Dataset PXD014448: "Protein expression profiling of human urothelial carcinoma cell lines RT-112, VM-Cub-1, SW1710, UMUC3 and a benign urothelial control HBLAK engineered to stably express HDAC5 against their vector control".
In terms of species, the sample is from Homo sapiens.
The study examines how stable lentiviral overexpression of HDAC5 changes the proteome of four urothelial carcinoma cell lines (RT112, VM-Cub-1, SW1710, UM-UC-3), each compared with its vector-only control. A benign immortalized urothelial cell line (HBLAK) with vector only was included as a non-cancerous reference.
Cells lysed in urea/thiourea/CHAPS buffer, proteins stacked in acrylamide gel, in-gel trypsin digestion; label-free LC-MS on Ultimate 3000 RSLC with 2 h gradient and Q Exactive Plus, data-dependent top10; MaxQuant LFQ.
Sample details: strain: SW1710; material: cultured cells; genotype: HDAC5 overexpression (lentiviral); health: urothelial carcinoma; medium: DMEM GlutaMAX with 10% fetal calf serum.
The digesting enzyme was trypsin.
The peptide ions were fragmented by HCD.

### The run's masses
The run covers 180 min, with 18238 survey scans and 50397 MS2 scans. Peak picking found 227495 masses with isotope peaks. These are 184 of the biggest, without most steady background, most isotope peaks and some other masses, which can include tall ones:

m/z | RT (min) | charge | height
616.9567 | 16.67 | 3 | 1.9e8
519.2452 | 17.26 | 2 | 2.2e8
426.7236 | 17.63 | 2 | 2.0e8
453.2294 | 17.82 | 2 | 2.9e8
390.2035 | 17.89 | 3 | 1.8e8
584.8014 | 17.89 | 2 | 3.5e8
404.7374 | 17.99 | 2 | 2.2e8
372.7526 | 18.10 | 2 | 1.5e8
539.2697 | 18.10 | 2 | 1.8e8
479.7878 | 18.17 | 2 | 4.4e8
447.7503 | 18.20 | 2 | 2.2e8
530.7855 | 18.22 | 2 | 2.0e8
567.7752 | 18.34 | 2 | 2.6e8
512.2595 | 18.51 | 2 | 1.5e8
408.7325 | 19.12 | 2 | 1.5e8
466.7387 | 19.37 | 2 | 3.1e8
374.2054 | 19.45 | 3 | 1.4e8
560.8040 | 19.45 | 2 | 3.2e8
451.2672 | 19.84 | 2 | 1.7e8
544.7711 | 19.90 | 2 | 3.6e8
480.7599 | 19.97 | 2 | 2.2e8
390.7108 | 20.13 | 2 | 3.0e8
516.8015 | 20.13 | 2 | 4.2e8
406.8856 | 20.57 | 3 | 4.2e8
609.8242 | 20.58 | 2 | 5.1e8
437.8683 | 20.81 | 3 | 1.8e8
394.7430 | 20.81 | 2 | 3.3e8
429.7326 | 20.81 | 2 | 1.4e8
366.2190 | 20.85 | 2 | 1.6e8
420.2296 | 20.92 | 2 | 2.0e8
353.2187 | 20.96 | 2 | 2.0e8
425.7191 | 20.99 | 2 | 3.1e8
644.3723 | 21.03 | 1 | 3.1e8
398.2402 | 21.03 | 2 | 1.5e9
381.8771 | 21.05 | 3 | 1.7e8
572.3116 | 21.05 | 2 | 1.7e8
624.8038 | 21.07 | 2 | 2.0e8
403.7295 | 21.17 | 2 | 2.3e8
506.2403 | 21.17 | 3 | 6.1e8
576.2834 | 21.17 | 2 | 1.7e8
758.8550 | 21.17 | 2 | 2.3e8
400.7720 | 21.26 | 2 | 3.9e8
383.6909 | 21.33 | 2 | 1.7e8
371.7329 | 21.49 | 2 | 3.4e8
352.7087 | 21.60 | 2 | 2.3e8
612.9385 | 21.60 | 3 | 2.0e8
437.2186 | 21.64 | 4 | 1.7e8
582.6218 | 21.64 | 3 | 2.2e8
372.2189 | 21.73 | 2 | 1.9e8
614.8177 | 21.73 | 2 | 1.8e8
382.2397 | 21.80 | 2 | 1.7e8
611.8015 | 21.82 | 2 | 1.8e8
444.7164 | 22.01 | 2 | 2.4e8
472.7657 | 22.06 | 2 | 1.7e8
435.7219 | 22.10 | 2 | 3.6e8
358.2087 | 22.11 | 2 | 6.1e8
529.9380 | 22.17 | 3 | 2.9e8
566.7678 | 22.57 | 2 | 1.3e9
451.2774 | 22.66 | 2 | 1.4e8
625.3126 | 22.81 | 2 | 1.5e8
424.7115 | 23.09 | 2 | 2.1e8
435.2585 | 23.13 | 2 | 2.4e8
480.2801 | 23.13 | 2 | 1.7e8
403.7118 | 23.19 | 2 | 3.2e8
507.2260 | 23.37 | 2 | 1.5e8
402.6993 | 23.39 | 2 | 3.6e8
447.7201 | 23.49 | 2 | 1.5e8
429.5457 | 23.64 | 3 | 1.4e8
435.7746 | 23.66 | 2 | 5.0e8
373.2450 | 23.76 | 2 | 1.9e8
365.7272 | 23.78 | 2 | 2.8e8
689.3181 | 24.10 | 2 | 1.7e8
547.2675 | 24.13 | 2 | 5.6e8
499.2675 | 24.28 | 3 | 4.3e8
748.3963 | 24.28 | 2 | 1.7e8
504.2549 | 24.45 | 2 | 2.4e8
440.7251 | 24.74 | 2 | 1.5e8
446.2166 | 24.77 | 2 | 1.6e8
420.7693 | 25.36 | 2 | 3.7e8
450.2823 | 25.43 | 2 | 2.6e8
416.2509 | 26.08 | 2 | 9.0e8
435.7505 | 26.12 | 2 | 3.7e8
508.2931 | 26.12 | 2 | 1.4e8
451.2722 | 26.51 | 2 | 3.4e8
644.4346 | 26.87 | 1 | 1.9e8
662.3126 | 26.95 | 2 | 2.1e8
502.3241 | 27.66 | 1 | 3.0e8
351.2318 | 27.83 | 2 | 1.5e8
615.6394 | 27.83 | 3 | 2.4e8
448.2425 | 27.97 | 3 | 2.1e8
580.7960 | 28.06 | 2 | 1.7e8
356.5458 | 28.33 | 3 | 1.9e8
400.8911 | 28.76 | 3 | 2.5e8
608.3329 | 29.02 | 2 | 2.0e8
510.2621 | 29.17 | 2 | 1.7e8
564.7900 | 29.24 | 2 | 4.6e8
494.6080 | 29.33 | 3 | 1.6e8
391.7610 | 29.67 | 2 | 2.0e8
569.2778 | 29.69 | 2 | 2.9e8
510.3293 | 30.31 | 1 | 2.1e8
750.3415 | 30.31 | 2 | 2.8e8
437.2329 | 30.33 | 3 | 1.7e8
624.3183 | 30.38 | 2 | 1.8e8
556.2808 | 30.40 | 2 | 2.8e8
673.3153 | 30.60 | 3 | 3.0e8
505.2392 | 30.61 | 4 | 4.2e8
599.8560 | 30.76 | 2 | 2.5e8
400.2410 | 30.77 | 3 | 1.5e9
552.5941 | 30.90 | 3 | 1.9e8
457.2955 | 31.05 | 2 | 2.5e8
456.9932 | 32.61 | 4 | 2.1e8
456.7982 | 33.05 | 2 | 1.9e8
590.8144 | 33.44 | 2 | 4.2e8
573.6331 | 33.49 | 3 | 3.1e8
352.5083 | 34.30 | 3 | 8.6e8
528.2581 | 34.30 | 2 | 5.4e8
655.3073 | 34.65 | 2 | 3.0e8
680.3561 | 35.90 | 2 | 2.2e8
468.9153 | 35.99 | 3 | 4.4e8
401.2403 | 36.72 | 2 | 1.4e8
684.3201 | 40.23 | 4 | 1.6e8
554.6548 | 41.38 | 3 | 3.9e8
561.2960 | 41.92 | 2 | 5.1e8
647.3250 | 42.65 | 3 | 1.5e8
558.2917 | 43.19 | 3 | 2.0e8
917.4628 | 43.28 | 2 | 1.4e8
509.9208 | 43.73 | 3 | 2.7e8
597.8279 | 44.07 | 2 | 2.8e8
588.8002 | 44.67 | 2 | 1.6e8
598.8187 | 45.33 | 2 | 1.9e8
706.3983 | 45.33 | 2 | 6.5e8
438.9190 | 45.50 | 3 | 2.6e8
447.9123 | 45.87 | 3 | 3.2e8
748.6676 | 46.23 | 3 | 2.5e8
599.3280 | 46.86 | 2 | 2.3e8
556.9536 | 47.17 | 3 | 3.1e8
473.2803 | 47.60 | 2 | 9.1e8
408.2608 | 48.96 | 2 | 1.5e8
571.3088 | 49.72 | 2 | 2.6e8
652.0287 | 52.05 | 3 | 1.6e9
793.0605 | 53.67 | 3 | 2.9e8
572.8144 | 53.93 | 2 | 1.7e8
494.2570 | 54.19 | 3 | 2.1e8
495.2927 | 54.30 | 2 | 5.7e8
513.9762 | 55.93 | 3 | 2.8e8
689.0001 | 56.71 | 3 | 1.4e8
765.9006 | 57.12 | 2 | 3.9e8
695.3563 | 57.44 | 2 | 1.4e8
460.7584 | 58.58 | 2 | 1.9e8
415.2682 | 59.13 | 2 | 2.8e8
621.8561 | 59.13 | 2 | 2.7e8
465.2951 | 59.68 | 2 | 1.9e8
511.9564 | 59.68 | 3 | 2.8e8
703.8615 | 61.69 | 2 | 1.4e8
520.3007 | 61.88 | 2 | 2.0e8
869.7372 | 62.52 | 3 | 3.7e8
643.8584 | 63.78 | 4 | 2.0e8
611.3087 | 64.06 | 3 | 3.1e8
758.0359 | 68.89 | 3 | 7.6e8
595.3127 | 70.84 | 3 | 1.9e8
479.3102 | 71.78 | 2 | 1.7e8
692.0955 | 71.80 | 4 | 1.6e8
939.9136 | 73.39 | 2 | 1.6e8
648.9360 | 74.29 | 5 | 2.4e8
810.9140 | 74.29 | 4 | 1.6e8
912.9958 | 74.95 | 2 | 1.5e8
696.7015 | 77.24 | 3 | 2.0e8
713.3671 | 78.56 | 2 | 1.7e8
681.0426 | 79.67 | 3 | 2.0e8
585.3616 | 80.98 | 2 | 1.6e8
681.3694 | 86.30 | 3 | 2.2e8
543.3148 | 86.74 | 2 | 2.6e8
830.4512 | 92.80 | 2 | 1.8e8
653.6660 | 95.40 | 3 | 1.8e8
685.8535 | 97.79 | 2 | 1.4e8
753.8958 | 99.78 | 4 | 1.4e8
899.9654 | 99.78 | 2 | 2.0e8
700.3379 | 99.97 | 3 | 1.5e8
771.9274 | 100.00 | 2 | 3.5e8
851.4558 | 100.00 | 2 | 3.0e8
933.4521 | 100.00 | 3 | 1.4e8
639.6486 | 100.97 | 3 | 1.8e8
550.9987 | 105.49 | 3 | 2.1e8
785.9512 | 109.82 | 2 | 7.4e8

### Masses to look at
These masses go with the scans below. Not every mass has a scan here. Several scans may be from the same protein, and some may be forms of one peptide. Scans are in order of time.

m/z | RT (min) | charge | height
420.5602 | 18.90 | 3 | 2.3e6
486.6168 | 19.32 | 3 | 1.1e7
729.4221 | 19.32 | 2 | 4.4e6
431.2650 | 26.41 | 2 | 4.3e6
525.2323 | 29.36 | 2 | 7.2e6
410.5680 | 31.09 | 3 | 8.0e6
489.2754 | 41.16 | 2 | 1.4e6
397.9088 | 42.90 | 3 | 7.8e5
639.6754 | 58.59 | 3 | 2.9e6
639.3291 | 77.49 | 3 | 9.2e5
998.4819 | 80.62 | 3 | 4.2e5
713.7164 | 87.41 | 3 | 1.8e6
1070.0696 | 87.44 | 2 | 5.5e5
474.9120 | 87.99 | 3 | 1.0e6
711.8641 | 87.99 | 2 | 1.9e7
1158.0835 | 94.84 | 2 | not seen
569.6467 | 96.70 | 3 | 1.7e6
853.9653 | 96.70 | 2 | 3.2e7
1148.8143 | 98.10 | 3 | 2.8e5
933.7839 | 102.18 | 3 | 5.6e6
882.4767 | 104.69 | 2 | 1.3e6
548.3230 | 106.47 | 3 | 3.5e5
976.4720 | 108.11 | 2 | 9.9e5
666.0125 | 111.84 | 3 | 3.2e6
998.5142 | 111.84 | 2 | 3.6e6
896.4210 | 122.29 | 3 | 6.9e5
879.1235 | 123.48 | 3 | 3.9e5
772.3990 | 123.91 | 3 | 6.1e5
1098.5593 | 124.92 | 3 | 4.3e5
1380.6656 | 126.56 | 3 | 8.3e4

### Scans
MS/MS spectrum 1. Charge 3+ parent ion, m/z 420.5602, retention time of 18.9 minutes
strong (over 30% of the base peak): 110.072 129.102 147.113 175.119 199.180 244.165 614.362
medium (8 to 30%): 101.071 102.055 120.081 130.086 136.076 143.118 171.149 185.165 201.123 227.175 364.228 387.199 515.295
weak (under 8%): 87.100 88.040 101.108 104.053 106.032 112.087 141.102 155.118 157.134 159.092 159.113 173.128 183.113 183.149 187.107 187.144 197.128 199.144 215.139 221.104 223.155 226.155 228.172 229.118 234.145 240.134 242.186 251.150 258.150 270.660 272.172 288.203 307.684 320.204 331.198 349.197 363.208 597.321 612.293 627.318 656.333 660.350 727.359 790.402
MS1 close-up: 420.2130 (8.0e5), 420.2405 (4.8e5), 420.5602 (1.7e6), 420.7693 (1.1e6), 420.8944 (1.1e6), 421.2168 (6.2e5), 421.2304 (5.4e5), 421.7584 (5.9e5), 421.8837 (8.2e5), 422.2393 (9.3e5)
Fragment matches: 175.119 -> y1 +R, 387.199 -> b3 +ERT, 515.295 -> b4 +K, 258.150 -> b4++, 614.362 -> b5 +V, 307.684 -> b5++, 102.055 -> a1, 101.108 -> imm K, 112.087 -> imm R-NH3
Rank 1: ERTKVEEVNR
Estimated probability: 35%
From: FYVE and coiled-coil domain-containing protein 1 (FYCO1, Q9BQS8), if the peptide is right

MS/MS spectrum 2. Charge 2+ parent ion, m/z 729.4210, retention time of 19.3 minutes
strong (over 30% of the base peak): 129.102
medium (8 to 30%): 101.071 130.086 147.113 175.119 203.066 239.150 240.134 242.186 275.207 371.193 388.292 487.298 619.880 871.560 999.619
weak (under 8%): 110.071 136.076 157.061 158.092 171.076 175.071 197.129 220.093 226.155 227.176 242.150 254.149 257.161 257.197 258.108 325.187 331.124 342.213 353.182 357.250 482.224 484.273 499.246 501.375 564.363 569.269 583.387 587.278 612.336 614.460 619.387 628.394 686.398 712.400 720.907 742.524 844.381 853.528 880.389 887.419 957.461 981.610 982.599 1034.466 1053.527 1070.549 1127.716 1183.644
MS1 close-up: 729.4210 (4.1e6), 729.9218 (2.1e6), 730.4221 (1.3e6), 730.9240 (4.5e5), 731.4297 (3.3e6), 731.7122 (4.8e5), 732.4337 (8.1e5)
Fragment matches: 147.113 -> y1 +K, 275.207 -> y2 +K, 388.292 -> y3 +L, 501.375 -> y4 +L, 614.460 -> y5 +L, 742.524 -> y6 +Q, 871.560 -> y7 +E, 999.619 -> y8 +Q, 1127.716 -> y9 +K, 564.363 -> y9++, 628.394 -> y10++ +Q, 203.066 -> b2 +SD, 331.124 -> b3 +Q, 587.278 -> b5 +KQ, 844.381 -> b7 +EQ, 957.461 -> b8 +L, 1070.549 -> b9 +L, 129.102 -> y1-H2O, 130.086 -> y1-NH3, 257.197 -> y2-H2O, 981.610 -> y8-H2O, 982.599 -> y8-NH3, 619.387 -> y10-H2O++, 619.880 -> y10-NH3++, 569.269 -> b5-H2O, 1053.527 -> b9-NH3, 175.071 -> a2, 720.907 -> precursor-NH3++, 353.182 -> EQL-H2O internal, 371.193 -> EQL internal, 484.273 -> EQLL internal, 101.071 -> imm Q
Rank 1: SDQKQEQLLLKK
Estimated probability: 99%
From: Signal transducer and activator of transcription 1-alpha/beta (STAT1, P42224)

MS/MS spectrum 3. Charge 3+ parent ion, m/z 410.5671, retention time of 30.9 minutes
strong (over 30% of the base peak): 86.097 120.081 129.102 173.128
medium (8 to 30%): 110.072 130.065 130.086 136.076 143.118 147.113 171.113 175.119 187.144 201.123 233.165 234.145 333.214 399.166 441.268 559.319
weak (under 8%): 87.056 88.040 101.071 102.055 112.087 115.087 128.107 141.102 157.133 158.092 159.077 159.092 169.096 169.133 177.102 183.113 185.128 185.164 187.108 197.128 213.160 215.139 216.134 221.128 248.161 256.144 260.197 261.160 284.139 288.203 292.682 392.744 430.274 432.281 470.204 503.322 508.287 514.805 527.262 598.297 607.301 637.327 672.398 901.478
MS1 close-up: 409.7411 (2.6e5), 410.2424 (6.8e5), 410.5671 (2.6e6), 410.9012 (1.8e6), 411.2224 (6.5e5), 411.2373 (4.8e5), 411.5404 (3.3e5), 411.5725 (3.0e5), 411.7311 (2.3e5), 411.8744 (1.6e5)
Fragment matches: 147.113 -> y1 +K, 234.145 -> y2 +S, 333.214 -> y3 +V, 432.281 -> y4 +V, 503.322 -> y5 +A, 901.478 -> y8 +PWD, 201.123 -> b2 +SL, 129.102 -> y1-H2O, 130.086 -> y1-NH3, 216.134 -> y2-H2O, 183.113 -> b2-H2O, 173.128 -> a2, 399.166 -> PWD internal, 470.204 -> PWDA internal, 527.262 -> KPWD internal, 86.097 -> imm L/I, 88.040 -> imm D, 159.092 -> imm W
Rank 1: SLKPWDAVVSK
Estimated probability: 99%
From: Sodium-dependent phosphate transport protein 2B (SLC34A2, O95436)

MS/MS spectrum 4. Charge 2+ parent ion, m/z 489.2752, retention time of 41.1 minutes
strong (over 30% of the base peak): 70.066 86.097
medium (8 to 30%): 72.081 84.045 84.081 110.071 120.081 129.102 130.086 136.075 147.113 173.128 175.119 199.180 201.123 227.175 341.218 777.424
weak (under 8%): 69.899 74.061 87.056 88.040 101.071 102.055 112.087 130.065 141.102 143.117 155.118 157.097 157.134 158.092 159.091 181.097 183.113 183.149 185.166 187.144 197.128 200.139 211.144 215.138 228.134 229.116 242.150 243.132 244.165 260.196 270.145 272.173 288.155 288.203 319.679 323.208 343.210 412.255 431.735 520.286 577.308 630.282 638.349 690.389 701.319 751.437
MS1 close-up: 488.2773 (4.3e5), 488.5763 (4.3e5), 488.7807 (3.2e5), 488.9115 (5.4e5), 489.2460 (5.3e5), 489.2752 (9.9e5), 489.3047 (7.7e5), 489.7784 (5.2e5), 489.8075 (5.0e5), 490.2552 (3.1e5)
Fragment matches: 175.119 -> y1 +R, 520.286 -> y4 +PTF, 577.308 -> y5 +G, 690.389 -> y6 +L, 777.424 -> y7 +S, 201.123 -> b2 +SL, 288.155 -> b3 +S, 158.092 -> y1-NH3, 183.113 -> b2-H2O, 270.145 -> b3-H2O, 638.349 -> b7-H2O, 173.128 -> a2, 70.066 -> imm P, 74.061 -> imm T, 86.097 -> imm L/I, 112.087 -> imm R-NH3, 120.081 -> imm F
Rank 1: SLSLGPTFR
Estimated probability: 99%
From: Rho family-interacting cell polarization regulator 1 (RIPOR1, Q6ZS17)

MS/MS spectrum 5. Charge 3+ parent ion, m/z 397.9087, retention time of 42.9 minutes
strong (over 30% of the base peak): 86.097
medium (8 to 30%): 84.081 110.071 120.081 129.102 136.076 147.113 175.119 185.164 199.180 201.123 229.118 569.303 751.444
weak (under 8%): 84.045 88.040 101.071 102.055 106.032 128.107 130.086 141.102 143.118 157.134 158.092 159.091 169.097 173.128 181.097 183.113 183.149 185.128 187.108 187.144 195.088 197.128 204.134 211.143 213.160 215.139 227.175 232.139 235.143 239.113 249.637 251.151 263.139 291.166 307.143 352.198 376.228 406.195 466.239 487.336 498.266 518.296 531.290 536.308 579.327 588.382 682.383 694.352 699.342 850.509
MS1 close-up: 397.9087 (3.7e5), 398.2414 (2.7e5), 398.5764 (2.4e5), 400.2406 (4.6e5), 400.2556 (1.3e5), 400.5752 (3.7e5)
Fragment matches: 175.119 -> y1 +R, 487.336 -> y4 +ALK, 588.382 -> y5 +T, 751.444 -> y6 +Y, 376.228 -> y6++, 850.509 -> y7 +V, 229.118 -> b2 +LD, 158.092 -> y1-NH3, 201.123 -> a2, 157.134 -> AL-CO internal, 185.128 -> AL internal, 185.164 -> LV-CO internal, 213.160 -> LV internal, 235.143 -> VY-CO internal, 263.139 -> VY internal, 84.081 -> imm K-NH3, 86.097 -> imm L/I, 88.040 -> imm D, 136.076 -> imm Y
Rank 1: LDLVYTALKR
Estimated probability: 99%
From: Rho family-interacting cell polarization regulator 1 (RIPOR1, Q6ZS17)

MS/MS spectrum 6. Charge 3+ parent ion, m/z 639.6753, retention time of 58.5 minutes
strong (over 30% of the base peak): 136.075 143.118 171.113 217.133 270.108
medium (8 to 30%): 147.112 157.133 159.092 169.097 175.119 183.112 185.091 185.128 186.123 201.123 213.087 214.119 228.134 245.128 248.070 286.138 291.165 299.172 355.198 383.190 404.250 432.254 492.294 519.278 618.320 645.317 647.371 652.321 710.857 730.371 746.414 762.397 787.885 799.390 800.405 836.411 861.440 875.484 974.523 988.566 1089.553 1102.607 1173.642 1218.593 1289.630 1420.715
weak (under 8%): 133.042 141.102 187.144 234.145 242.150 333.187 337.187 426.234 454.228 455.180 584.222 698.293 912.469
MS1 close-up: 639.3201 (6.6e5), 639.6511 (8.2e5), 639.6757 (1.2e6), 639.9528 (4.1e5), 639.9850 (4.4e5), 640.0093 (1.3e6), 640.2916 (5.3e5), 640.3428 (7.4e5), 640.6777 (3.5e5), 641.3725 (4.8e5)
Fragment matches: 147.112 -> y1 +K, 234.145 -> y2 +S, 291.165 -> y3 +G, 404.250 -> y4 +I, 519.278 -> y5 +D, 647.371 -> y6 +K, 762.397 -> y7 +D, 875.484 -> y8 +L, 988.566 -> y9 +L, 1102.607 -> y10 +N, 1173.642 -> y11 +A, 1420.715 -> y13 +SC[Carbamidomethyl], 710.857 -> y13++, 171.113 -> b2 +VA, 143.118 -> a2, 286.138 -> DIG internal, 299.172 -> ALN internal, 133.042 -> imm C(cam)
Rank 1: VALNVSC[Carbamidomethyl]ANLLDKDIGSK
Estimated probability: 99%
From: Copine-3 (CPNE3, O75131)

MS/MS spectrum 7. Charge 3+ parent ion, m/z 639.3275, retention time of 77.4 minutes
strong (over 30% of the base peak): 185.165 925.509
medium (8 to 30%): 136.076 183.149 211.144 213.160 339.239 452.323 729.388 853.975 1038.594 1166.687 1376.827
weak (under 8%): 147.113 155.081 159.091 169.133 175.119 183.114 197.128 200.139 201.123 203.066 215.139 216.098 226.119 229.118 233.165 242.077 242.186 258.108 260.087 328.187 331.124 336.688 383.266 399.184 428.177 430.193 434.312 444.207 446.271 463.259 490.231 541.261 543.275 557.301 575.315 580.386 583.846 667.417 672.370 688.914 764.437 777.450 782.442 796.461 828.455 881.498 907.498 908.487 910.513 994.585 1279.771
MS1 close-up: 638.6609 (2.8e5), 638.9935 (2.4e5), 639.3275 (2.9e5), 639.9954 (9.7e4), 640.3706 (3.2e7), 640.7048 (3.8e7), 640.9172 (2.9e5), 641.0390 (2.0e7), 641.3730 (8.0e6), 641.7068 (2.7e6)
Fragment matches: 147.113 -> y1 +K, 672.370 -> y6, 336.688 -> y6++, 828.455 -> y7 +R, 925.509 -> y8 +P, 463.259 -> y8++, 1038.594 -> y9 +L, 428.177 -> b5, 159.091 -> y3-H2O++, 907.498 -> y8-H2O, 908.487 -> y8-NH3, 226.119 -> PGA internal, 541.261 -> PGADVT internal
Rank 1: SPGADVTC[Carbamidomethyl]SLPRHLSTSK isolated at M+3
Estimated probability: 70%
From: Autophagy-related protein 2 homolog B (ATG2B, Q96BY7), if the peptide is right

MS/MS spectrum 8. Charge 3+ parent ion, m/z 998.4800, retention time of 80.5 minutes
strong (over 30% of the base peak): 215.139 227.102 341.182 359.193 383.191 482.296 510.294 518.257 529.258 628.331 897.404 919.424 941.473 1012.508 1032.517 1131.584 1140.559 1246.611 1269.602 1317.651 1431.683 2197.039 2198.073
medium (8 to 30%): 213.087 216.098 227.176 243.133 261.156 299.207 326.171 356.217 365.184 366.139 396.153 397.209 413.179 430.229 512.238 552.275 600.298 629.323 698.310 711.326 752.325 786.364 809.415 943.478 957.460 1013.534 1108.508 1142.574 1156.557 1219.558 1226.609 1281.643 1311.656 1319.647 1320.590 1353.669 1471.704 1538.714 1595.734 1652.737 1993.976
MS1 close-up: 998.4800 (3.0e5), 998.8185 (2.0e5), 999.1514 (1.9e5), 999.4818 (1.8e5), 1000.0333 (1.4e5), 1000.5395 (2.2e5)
Fragment matches: 359.193 -> y3 +PDK, 430.229 -> y4 +A, 628.331 -> y6 +PT, 941.473 -> y9 +GQQ, 1012.508 -> y10 +A, 1140.559 -> y12 +GA, 1269.602 -> y13 +E, 943.478 -> y18++, 413.179 -> b3 +WPE, 698.310 -> b6 +LGD, 897.404 -> b8 +AQ, 1108.508 -> b10 +PN, 1320.590 -> b12 +PD, 341.182 -> y3-H2O, 397.209 -> PELG internal, 512.238 -> PELGD internal, 552.275 -> PNPDK internal
Rank 1: WPELGDAQPNPDKYLEGAAGQQPTAPDK
Estimated probability: 90%
From: Sodium-dependent phosphate transport protein 2B (SLC34A2, O95436)

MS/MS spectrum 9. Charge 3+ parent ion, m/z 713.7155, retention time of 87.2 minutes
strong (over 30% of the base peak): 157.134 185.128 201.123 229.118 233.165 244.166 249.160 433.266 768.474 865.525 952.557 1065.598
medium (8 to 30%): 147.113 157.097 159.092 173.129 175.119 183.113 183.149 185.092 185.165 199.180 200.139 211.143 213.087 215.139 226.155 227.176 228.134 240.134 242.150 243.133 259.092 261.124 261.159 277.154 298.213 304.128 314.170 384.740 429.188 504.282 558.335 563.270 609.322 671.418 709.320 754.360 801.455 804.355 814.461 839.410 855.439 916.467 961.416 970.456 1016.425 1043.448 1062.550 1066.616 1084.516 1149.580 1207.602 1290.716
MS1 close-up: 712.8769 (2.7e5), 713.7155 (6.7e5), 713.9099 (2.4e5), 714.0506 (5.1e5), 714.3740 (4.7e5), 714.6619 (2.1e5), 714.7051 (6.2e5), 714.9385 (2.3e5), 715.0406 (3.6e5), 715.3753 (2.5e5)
Fragment matches: 175.119 -> y1 +R, 558.335 -> y5, 671.418 -> y6 +L, 768.474 -> y7 +P, 384.740 -> y7++, 865.525 -> y8 +P, 433.266 -> y8++, 952.557 -> y9 +S, 609.322 -> y17+++, 185.128 -> b2 +AL, 314.170 -> b3 +E, 961.416 -> b9, 157.134 -> a2
Rank 1: ALEESESSQLISPPLAQAIR
Estimated probability: 90%
From: Lamina-associated polypeptide 2, isoform alpha (TMPO, P42166)
Likely also present: ALLADIEAHYQDPSLPYPK/3 at m/z 714.37, with 147.113 -> y1, 244.166 -> y2, 298.213 -> b3, 504.282 -> y4, 801.455 -> y7, 1207.602 -> y10

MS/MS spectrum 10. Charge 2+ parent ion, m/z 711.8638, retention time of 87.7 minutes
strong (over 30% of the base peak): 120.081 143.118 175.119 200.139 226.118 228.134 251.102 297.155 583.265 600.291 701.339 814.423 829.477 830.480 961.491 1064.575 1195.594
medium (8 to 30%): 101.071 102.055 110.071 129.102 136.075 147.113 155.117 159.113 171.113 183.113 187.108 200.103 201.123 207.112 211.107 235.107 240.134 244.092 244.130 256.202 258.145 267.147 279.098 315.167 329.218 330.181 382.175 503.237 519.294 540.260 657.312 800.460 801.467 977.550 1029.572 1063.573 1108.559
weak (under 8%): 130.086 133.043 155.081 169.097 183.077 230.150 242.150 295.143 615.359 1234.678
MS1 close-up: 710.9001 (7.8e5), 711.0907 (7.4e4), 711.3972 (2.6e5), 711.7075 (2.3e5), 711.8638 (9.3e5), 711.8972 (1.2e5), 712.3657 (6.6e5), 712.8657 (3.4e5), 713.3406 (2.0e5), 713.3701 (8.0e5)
Fragment matches: 175.119 -> y1 +R, 503.237 -> y4 +PC[Carbamidomethyl]A, 600.291 -> y5 +P, 701.339 -> y6 +T, 814.423 -> y7 +L, 961.491 -> y8 +F, 1108.559 -> y9 +F, 1195.594 -> y10 +S, 228.134 -> b2 +NL, 315.167 -> b3 +S, 583.265 -> y5-NH3, 211.107 -> b2-NH3, 297.155 -> b3-H2O, 200.139 -> a2, 183.113 -> LS-H2O internal, 201.123 -> LS internal, 207.112 -> SF-CO internal, 235.107 -> SF internal, 267.147 -> FF-CO internal, 295.143 -> FF internal, 382.175 -> SFF internal, 120.081 -> imm F, 133.043 -> imm C(cam)
Rank 1: NLSFFLTPPC[Carbamidomethyl]AR
Estimated probability: 99%
From: Signal transducer and activator of transcription 1-alpha/beta (STAT1, P42224)

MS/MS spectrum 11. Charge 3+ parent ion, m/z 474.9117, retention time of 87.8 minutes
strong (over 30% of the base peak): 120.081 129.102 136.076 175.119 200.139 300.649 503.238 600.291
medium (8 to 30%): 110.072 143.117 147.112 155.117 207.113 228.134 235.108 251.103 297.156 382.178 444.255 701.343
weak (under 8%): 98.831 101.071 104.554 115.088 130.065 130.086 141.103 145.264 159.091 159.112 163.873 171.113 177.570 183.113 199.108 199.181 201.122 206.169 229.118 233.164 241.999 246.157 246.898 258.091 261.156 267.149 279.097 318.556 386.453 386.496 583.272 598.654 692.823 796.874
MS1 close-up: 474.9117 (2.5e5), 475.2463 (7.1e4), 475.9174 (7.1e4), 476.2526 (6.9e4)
The same neutral mass as scan 10, in a different charge state and at about the same time. Recurring here: that scan's b2, y1, y4, y5 and y6.
Fragment matches: 175.119 -> y1 +R, 246.157 -> y2 +A, 503.238 -> y4 +PC[Carbamidomethyl], 600.291 -> y5 +P, 300.649 -> y5++, 701.343 -> y6 +T, 228.134 -> b2 +NL, 297.156 -> b3-H2O, 200.139 -> a2, 171.113 -> TP-CO internal, 183.113 -> LS-H2O internal, 199.108 -> TP internal, 201.122 -> LS internal, 207.113 -> SF-CO internal, 235.108 -> SF internal, 258.091 -> PC[Carbamidomethyl] internal, 382.178 -> SFF internal, 120.081 -> imm F
Rank 1: NLSFFLTPPC[Carbamidomethyl]AR
Estimated probability: 99%
From: Signal transducer and activator of transcription 1-alpha/beta (STAT1, P42224)

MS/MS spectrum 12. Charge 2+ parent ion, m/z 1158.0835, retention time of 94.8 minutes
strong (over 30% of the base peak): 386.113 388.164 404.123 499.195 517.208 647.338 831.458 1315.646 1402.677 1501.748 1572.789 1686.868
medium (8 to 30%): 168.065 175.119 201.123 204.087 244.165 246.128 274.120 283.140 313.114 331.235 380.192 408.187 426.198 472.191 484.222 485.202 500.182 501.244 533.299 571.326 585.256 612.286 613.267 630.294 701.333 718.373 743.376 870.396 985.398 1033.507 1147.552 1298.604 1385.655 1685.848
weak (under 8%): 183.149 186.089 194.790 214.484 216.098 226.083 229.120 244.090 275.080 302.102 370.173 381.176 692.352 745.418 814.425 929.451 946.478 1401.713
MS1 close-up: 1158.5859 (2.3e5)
Fragment matches: 331.235 -> y3 +ALK, 533.299 -> y5 +SD, 647.338 -> y6 +N, 718.373 -> y7 +A, 831.458 -> y8 +L, 946.478 -> y9 +D, 1033.507 -> y10 +S, 1147.552 -> y11 +N, 1315.646 -> y13 +PA, 1402.677 -> y14 +S, 1501.748 -> y15 +V, 1572.789 -> y16 +A, 1685.848 -> y17 +L, 244.090 -> b2 +EN, 404.123 -> b3 +C[Carbamidomethyl], 517.208 -> b4 +L, 630.294 -> b5 +I, 743.376 -> b6 +L, 814.425 -> b7 +A, 929.451 -> y9-NH3, 1298.604 -> y13-NH3, 1385.655 -> y14-NH3, 226.083 -> b2-H2O, 386.113 -> b3-H2O, 499.195 -> b4-H2O, 500.182 -> b4-NH3, 612.286 -> b5-H2O, 613.267 -> b5-NH3, 216.098 -> a2, 186.089 -> AN internal, 201.123 -> DL-CO internal, 229.120 -> DL internal, 246.128 -> C[Carbamidomethyl]L-CO internal, 274.120 -> C[Carbamidomethyl]L internal, 275.080 -> NC[Carbamidomethyl] internal, 283.140 -> PAN internal, 370.173 -> SPAN internal, 388.164 -> NC[Carbamidomethyl]L internal, 485.202 -> PANSD internal
Rank 1: ENC[Carbamidomethyl]LILAVSPANSDLANSDALK
Estimated probability: 99%
From: Dynamin-1 (DNM1, Q05193)

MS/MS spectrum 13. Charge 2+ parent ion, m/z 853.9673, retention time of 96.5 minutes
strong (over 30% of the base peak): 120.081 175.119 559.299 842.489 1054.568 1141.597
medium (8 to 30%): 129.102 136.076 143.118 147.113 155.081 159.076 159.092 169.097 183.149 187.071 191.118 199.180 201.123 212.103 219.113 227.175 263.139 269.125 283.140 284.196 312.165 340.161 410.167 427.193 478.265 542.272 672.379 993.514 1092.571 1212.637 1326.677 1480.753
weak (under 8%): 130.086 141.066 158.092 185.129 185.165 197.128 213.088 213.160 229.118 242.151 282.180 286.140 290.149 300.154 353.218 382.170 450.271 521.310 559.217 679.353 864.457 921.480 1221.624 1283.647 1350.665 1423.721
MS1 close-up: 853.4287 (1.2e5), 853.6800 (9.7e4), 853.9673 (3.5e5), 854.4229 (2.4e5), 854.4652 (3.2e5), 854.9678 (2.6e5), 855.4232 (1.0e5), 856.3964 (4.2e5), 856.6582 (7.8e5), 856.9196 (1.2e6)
Fragment matches: 175.119 -> y1 +R, 559.299 -> y4 +PWT, 672.379 -> y5 +I, 842.489 -> y7 +GL, 1054.568 -> y9 +PD, 1141.597 -> y10 +S, 1212.637 -> y11 +A, 1326.677 -> y12 +N, 1423.721 -> y13 +P, 1480.753 -> y14 +G, 227.175 -> b2 +LL, 284.196 -> b3 +G, 158.092 -> y1-NH3, 542.272 -> y4-NH3, 478.265 -> b5-NH3, 199.180 -> a2, 141.066 -> AS-H2O internal, 155.081 -> GP internal, 159.076 -> AS internal, 212.103 -> PN internal, 213.088 -> PD internal, 269.125 -> GPN internal, 283.140 -> PNA internal, 286.140 -> DGL internal, 340.161 -> GPNA internal, 159.092 -> imm W
Rank 1: LLGPNASPDGLIPWTR
Estimated probability: 99%
From: Signal transducer and activator of transcription 1-alpha/beta (STAT1, P42224)

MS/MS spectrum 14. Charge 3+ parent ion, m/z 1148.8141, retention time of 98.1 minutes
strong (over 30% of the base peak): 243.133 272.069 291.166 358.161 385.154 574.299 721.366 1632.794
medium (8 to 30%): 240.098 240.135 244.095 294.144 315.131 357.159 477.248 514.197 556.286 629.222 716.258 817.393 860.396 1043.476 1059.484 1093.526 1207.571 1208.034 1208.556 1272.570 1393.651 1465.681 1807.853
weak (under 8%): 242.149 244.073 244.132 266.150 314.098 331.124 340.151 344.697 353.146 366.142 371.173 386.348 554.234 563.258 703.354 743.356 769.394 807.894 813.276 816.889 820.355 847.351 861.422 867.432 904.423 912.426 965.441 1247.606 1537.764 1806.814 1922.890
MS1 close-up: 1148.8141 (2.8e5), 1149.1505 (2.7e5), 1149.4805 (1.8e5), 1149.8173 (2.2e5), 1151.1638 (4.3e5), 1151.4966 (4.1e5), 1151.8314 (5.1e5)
Fragment matches: 291.166 -> y3 +SGK, 477.248 -> y4 +W, 574.299 -> y5 +P, 721.366 -> y6 +F, 965.441 -> y8 +ED, 1093.526 -> y9 +K, 1207.571 -> y10 +N, 1393.651 -> y11 +W, 1632.794 -> y14 +PAA, 816.889 -> y14++, 860.396 -> y15++ +S, 1806.814 -> y16 +S, 1208.034 -> y21++, 272.069 -> b2 +[Gln->pyro-Glu]-QC[Carbamidomethyl], 385.154 -> b3 +L, 514.197 -> b4 +E, 629.222 -> b5 +D, 716.258 -> b6 +S, 556.286 -> y5-H2O, 703.354 -> y6-H2O, 807.894 -> y14-H2O++, 813.276 -> b7-H2O, 244.073 -> a2, 357.159 -> a3, 240.135 -> PAA internal, 243.133 -> LE internal, 315.131 -> DAGA internal, 331.124 -> SNE internal, 340.151 -> LED-H2O internal, 358.161 -> LED internal, 371.173 -> PWS internal
Rank 1: [Gln->pyro-Glu]-QC[Carbamidomethyl]LEDSDAGASNEYDSSPAAWNKEDFPWSGK
Estimated probability: 99%
From: ATP-dependent DNA helicase Q1 (RECQL, P46063)

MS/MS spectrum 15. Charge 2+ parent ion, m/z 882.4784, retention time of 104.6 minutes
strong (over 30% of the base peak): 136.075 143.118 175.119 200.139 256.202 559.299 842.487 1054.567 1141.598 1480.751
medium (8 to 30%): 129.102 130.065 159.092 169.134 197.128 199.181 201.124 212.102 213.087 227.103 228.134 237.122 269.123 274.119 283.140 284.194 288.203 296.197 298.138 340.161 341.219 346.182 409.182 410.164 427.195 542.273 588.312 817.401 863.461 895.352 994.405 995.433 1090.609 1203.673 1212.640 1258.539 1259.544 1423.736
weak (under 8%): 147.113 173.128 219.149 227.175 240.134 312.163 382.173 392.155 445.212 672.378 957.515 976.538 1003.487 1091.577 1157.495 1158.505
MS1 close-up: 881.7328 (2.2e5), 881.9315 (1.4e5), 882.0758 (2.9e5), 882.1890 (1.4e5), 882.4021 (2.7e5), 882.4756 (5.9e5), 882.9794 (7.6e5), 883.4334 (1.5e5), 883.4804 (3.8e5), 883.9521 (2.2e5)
Compared with scan 13, the neutral mass is about 57.02 Da heavier. Recurring here: scan 13's y4, y5, y7, y9, y10, y11, y13 and y14. Shifted by that mass: that scan's b2 to 284.194, b3 to 341.219.
Fragment matches: 175.119 -> y1 +R, 559.299 -> y4 +PWT, 672.378 -> y5 +I, 842.487 -> y7 +GL, 957.515 -> y8 +D, 1054.567 -> y9 +P, 1141.598 -> y10 +S, 1212.640 -> y11 +A, 1423.736 -> y13 +PN, 1480.751 -> y14 +G, 284.194 -> b2 +[Carbamidomethyl]-LL, 341.219 -> b3 +G, 542.273 -> y4-NH3, 143.118 -> a1, 256.202 -> a2, 199.181 -> LI-CO internal, 212.102 -> PN internal, 213.087 -> PD internal, 227.175 -> LI internal, 269.123 -> GPN internal, 283.140 -> PNA internal, 340.161 -> GPNA internal, 159.092 -> imm W
Rank 1: [Carbamidomethyl]-LLGPNASPDGLIPWTR
Estimated probability: 70%
From: Signal transducer and activator of transcription 1-alpha/beta (STAT1, P42224), if the peptide is right

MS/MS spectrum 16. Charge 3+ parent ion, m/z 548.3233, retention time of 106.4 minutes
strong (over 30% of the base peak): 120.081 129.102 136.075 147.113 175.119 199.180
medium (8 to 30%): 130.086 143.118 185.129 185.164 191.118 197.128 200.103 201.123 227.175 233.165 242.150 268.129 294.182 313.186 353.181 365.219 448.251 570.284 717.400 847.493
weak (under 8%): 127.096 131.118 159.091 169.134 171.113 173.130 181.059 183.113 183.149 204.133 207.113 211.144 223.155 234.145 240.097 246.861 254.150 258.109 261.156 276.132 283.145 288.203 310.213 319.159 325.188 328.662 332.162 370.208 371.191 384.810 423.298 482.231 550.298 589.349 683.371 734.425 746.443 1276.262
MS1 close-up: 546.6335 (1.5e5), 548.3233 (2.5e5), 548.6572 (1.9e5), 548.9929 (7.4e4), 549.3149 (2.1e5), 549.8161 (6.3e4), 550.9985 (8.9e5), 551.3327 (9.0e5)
Fragment matches: 147.113 -> y1 +K, 294.182 -> y2 +F, 365.219 -> y3 +A, 183.113 -> y3++, 734.425 -> y6 +QQI, 847.493 -> y7 +L, 200.103 -> b2 +AQ, 313.186 -> b3 +L, 570.284 -> b5 +QE, 683.371 -> b6 +L, 129.102 -> y1-H2O, 130.086 -> y1-NH3, 717.400 -> y6-NH3, 353.181 -> LQE-H2O internal, 370.208 -> QLQ internal, 371.191 -> LQE internal, 120.081 -> imm F
Rank 1: AQLQELLLQQIAFK
Estimated probability: 99%
From: Transcription factor Dp-2 (TFDP2, Q14188)

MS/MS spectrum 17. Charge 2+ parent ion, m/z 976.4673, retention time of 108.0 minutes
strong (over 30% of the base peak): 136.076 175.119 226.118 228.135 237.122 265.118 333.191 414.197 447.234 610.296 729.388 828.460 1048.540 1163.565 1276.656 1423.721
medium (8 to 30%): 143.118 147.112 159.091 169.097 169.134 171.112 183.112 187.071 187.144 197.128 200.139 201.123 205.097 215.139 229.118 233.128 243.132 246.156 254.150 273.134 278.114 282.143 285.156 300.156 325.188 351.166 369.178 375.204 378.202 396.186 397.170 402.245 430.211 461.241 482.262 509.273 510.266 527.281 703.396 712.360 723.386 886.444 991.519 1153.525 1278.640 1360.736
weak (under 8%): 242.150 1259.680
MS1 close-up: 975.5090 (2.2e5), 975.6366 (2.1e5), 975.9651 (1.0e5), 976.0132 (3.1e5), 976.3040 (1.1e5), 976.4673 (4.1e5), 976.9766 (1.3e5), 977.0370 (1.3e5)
Fragment matches: 147.112 -> y1 +K, 333.191 -> y2 +W, 447.234 -> y3 +N, 610.296 -> y4 +Y, 723.386 -> y5 +L, 886.444 -> y6 +Y, 205.097 -> b2 +FG, 375.204 -> b4 +IG, 430.211 -> y3-NH3, 136.076 -> imm Y, 159.091 -> imm W
Rank 1: FGIGDGN[Deamidated]LQYYLYNWK
Estimated probability: 75%
Not ruled out: FGIGDGNLQ[Deamidated]YYLYNWK (15%); FGIGDGNLQYYLYNWK isolated at M+1 (5%)
From: Glycylpeptide N-tetradecanoyltransferase 1 (NMT1, P30419)

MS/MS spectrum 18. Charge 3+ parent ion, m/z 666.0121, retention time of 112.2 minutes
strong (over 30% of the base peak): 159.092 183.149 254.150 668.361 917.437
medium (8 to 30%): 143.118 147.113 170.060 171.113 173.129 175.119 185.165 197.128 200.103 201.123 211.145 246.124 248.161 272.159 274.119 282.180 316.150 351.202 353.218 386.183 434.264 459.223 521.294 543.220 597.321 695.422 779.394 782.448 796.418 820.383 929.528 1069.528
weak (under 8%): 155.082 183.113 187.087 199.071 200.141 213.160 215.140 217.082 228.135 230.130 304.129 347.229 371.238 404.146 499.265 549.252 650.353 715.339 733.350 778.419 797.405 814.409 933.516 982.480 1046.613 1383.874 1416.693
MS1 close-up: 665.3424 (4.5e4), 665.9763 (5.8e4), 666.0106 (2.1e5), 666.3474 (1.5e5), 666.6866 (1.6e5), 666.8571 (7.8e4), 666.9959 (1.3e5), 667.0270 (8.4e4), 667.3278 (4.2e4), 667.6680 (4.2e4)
Fragment matches: 147.113 -> y1 +K, 248.161 -> y2 +T, 347.229 -> y3 +V, 434.264 -> y4 +S, 521.294 -> y5 +S, 668.361 -> y6 +F, 796.418 -> y7 +Q, 1069.528 -> y9 +SW, 386.183 -> b3 +WAQ, 499.265 -> b4 +L, 715.339 -> b6 +SE, 814.409 -> b7 +V, 650.353 -> y6-H2O, 779.394 -> y7-NH3, 797.405 -> y14-NH3++, 230.130 -> a2, 316.150 -> SEV internal, 159.092 -> imm W
Rank 1: WAQLSEVLSWQFSSVTK
Estimated probability: 99%
From: Signal transducer and activator of transcription 1-alpha/beta (STAT1, P42224)

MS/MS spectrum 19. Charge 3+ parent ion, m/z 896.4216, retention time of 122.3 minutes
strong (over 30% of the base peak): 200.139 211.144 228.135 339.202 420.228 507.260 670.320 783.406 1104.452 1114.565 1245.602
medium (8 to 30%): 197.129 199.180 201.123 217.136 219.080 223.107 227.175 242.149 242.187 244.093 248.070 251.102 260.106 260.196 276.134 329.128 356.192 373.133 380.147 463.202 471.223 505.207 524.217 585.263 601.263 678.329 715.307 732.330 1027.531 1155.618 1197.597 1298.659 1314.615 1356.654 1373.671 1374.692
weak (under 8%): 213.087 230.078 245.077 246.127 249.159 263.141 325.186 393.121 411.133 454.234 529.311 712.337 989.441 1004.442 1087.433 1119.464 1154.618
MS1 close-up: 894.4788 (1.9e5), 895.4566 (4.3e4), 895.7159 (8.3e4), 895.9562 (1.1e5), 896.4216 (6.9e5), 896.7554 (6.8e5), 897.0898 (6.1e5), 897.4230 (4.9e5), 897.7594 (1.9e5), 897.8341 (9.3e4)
Fragment matches: 260.196 -> y2 +LK, 420.228 -> y3 +C[Carbamidomethyl], 507.260 -> y4 +S, 670.320 -> y5 +Y, 783.406 -> y6 +I, 1027.531 -> y8 +MI, 1114.565 -> y9 +S, 1245.602 -> y10 +M, 1373.671 -> y11 +Q, 228.135 -> b2 +NL, 356.192 -> b3 +Q, 471.223 -> b4 +D, 585.263 -> b5 +N, 732.330 -> b6 +F, 989.441 -> b8 +QE, 1104.452 -> b9 +D, 242.187 -> y2-H2O, 1356.654 -> y11-NH3, 678.329 -> y11-H2O++, 715.307 -> b6-NH3, 1087.433 -> b9-NH3, 200.139 -> a2, 199.180 -> II-CO internal, 211.144 -> PI internal, 213.087 -> DP internal, 219.080 -> MS internal, 223.107 -> YS-CO internal, 227.175 -> II internal, 230.078 -> DN internal, 242.149 -> LQ internal, 244.093 -> QD internal, 245.077 -> ED internal, 248.070 -> SC[Carbamidomethyl] internal, 251.102 -> YS internal, 260.106 -> QM internal, 276.134 -> FQ internal, 339.202 -> PIQ internal, 373.133 -> QED internal, 393.121 -> YSC[Carbamidomethyl]-H2O internal, 411.133 -> YSC[Carbamidomethyl] internal, 463.202 -> MSMI internal, 505.207 -> QDNF internal, 524.217 -> IYSC[Carbamidomethyl] internal
Rank 1: NLQDNFQEDPIQMSMIIYSC[Carbamidomethyl]LK
Estimated probability: 99%
From: Signal transducer and activator of transcription 1-alpha/beta (STAT1, P42224)

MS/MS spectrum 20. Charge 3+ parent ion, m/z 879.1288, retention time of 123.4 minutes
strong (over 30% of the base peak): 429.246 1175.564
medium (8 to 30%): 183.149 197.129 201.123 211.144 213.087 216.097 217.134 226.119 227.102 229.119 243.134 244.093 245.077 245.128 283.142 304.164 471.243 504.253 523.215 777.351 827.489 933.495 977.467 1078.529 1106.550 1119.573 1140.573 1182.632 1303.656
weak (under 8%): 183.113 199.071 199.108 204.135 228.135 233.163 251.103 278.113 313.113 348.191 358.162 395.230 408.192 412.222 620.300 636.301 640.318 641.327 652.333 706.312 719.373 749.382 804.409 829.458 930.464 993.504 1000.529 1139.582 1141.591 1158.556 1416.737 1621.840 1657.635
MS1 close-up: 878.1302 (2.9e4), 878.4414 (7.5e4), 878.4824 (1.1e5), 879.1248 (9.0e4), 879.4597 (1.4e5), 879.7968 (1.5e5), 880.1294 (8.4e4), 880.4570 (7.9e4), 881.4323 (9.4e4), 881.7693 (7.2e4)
Fragment matches: 504.253 -> y4, 706.312 -> y6 +SD, 777.351 -> y7 +A, 977.467 -> y9 +SL, 1078.529 -> y10 +T, 1175.564 -> y11 +P, 1303.656 -> y12 +K, 652.333 -> y12++, 1416.737 -> y13 +I, 1000.529 -> y18++, 1139.582 -> y20++ +YD, 211.144 -> b2 +LP, 636.301 -> b5 +FYD, 749.382 -> b6 +L, 1106.550 -> b9 +LDE, 1158.556 -> y11-NH3, 183.149 -> a2, 358.162 -> LDE internal, 408.192 -> PFY internal, 471.243 -> LLDE internal, 523.215 -> PFYD internal
Rank 1: LPFYDLLDELIKPTSLASDNSQR
Estimated probability: 99%
From: E3 SUMO-protein ligase PIAS1 (PIAS1, O75925)

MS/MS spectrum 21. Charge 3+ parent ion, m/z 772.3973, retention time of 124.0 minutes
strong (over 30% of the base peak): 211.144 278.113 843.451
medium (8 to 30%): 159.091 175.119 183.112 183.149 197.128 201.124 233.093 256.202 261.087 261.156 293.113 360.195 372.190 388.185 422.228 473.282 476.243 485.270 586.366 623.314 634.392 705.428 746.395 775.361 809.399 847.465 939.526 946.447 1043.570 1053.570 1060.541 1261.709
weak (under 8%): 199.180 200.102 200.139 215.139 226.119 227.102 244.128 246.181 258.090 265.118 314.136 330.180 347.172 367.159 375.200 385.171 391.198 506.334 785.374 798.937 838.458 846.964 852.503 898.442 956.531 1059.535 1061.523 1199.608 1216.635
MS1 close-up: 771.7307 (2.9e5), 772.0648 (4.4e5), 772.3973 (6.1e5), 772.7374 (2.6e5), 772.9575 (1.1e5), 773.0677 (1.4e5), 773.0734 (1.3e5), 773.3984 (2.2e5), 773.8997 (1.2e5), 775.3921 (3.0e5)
Fragment matches: no assignments
Rank 1: unassigned

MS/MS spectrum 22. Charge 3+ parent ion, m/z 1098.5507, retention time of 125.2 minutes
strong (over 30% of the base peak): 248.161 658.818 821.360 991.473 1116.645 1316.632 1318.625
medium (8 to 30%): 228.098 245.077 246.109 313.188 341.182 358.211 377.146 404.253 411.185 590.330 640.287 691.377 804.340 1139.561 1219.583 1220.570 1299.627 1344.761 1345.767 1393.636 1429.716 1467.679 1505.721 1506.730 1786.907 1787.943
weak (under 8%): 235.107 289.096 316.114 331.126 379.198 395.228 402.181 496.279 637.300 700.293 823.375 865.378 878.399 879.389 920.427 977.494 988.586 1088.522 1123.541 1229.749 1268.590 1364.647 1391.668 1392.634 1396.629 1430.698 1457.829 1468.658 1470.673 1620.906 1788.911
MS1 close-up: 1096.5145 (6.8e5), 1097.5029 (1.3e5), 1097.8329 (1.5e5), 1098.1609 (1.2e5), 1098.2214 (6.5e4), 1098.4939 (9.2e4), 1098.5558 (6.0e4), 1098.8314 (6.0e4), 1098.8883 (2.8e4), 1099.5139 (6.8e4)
Fragment matches: 821.360 -> y6, 411.185 -> y6++, 920.427 -> y7 +V, 1219.583 -> y10 +PTT, 1316.632 -> y11 +P, 658.818 -> y11++, 1429.716 -> y12 +L, 1786.907 -> y15 +PLF, 316.114 -> b3 +AED, 878.399 -> b8, 991.473 -> b9 +L, 640.287 -> b11++ +C[Carbamidomethyl]Q, 1392.634 -> b12 +L, 1505.721 -> b13 +L, 804.340 -> y6-NH3, 402.181 -> y6-H2O++, 1364.647 -> a12, 245.077 -> ED internal, 289.096 -> C[Carbamidomethyl]Q internal, 358.211 -> PLF internal, 395.228 -> TVPP internal, 496.279 -> PPTTV internal, 1393.636 -> b12 isotope, 1506.730 -> b13 isotope
Rank 1: AEDASKFELC[Carbamidomethyl]QLLPLFLPPTTVPPEC[Carbamidomethyl]YR isolated at M+2
Estimated probability: 85%
Not ruled out: AEDASKFELC[Carbamidomethyl]Q[Deamidated]LLPLFLPPTTVPPEC[Carbamidomethyl]YR isolated at M+1 (5%)
Deamidation and a 13C precursor both add about 1 Da.
From: Neurochondrin (NCDN, Q9UBB6)

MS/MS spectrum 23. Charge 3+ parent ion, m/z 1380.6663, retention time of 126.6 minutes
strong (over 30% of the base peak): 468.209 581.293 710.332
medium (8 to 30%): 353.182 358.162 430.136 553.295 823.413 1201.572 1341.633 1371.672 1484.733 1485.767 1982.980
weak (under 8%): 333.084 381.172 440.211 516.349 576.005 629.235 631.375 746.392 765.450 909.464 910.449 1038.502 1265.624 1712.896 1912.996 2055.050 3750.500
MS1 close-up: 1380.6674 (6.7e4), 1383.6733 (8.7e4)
Fragment matches: 516.349 -> y4, 631.375 -> y5 +D, 746.392 -> y6 +D, 909.464 -> y7 +Y, 1038.502 -> y8 +E, 1201.572 -> y9 +Y, 1371.672 -> y11 +GL, 1982.980 -> y18, 1341.633 -> y25++, 353.182 -> b3-NH3, 468.209 -> b4-NH3, 581.293 -> b5-NH3, 710.332 -> b6-NH3, 823.413 -> b7-NH3, 910.449 -> b8-NH3, 333.084 -> C[Carbamidomethyl]GD internal, 358.162 -> DLE internal, 430.136 -> DPC[Carbamidomethyl]G internal, 629.235 -> PC[Carbamidomethyl]GDAQ internal
Rank 1: QIQDLELSSVEVDPC[Carbamidomethyl]GDAQAAAEGAVLGLYEYDDLKQK isolated at M+2
Estimated probability: 40%
Not ruled out: Q[Deamidated]IQDLELSSVEVDPC[Carbamidomethyl]GDAQAAAEGAVLGLYEYDDLKQK isolated at M+1 (20%)
Deamidation and a 13C precursor both add about 1 Da.
From: Cytosol aminopeptidase (LAP3, P28838), if the peptide is right

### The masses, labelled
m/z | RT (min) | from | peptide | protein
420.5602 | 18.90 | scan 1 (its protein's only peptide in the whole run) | ERTKVEEVNR (only a guess) | FYCO1, if the peptide is right (rests on one peptide)
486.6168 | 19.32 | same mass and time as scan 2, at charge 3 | SDQKQEQLLLKK | STAT1
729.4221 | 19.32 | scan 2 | SDQKQEQLLLKK | STAT1
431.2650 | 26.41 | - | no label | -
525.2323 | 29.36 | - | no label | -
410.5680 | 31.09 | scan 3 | SLKPWDAVVSK | SLC34A2
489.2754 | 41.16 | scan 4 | SLSLGPTFR | RIPOR1
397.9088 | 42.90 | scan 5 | LDLVYTALKR | RIPOR1
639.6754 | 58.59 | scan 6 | VALNVSC[Carbamidomethyl]ANLLDKDIGSK | CPNE3
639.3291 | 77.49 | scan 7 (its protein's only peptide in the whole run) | SPGADVTC[Carbamidomethyl]SLPRHLSTSK isolated at M+3 (uncertain) | ATG2B, if the peptide is right (rests on one peptide)
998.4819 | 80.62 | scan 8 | WPELGDAQPNPDKYLEGAAGQQPTAPDK | SLC34A2
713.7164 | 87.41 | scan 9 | ALEESESSQLISPPLAQAIR | TMPO
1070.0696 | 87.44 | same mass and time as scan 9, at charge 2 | ALEESESSQLISPPLAQAIR | TMPO
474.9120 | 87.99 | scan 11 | NLSFFLTPPC[Carbamidomethyl]AR | STAT1
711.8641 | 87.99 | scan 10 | NLSFFLTPPC[Carbamidomethyl]AR | STAT1
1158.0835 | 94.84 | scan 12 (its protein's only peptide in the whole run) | ENC[Carbamidomethyl]LILAVSPANSDLANSDALK | DNM1 (rests on one peptide)
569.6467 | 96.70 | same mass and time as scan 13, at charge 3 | LLGPNASPDGLIPWTR | STAT1
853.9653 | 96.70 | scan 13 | LLGPNASPDGLIPWTR | STAT1
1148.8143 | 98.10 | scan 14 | [Gln->pyro-Glu]-QC[Carbamidomethyl]LEDSDAGASNEYDSSPAAWNKEDFPWSGK | RECQL
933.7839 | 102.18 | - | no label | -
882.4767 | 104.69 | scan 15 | [Carbamidomethyl]-LLGPNASPDGLIPWTR (uncertain) | STAT1, if the peptide is right
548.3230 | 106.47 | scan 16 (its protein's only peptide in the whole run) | AQLQELLLQQIAFK | TFDP2 (rests on one peptide)
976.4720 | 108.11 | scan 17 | FGIGDGN[Deamidated]LQYYLYNWK (modification uncertain) | NMT1
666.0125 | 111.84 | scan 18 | WAQLSEVLSWQFSSVTK | STAT1
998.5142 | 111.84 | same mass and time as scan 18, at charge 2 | WAQLSEVLSWQFSSVTK | STAT1
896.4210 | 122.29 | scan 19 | NLQDNFQEDPIQMSMIIYSC[Carbamidomethyl]LK | STAT1
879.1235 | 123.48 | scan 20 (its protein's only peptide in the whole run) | LPFYDLLDELIKPTSLASDNSQR | PIAS1 (rests on one peptide)
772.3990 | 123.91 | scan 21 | no label | -
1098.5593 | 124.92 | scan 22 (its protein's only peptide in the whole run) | AEDASKFELC[Carbamidomethyl]QLLPLFLPPTTVPPEC[Carbamidomethyl]YR isolated at M+2 | NCDN (rests on one peptide)
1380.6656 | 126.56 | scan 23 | QIQDLELSSVEVDPC[Carbamidomethyl]GDAQAAAEGAVLGLYEYDDLKQK isolated at M+2 (only a guess) | LAP3, if the peptide is right

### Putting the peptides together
- Scans 2, 10, 11, 13, 18 and 19: 5 peptides of Signal transducer and activator of transcription 1-alpha/beta (STAT1, P42224). These scans cover residues 89-110, 190-201, 483-511 and 526-541 of its 750 residues. Scan 15 may belong here too.
- Scans 3 and 8: 2 peptides of Sodium-dependent phosphate transport protein 2B (SLC34A2, O95436). These scans cover residues 4-31 and 599-609 of its 690 residues.
- Scans 4 and 5: 2 peptides of Rho family-interacting cell polarization regulator 1 (RIPOR1, Q6ZS17). These scans cover residues 78-87 and 1123-1131 of its 1223 residues.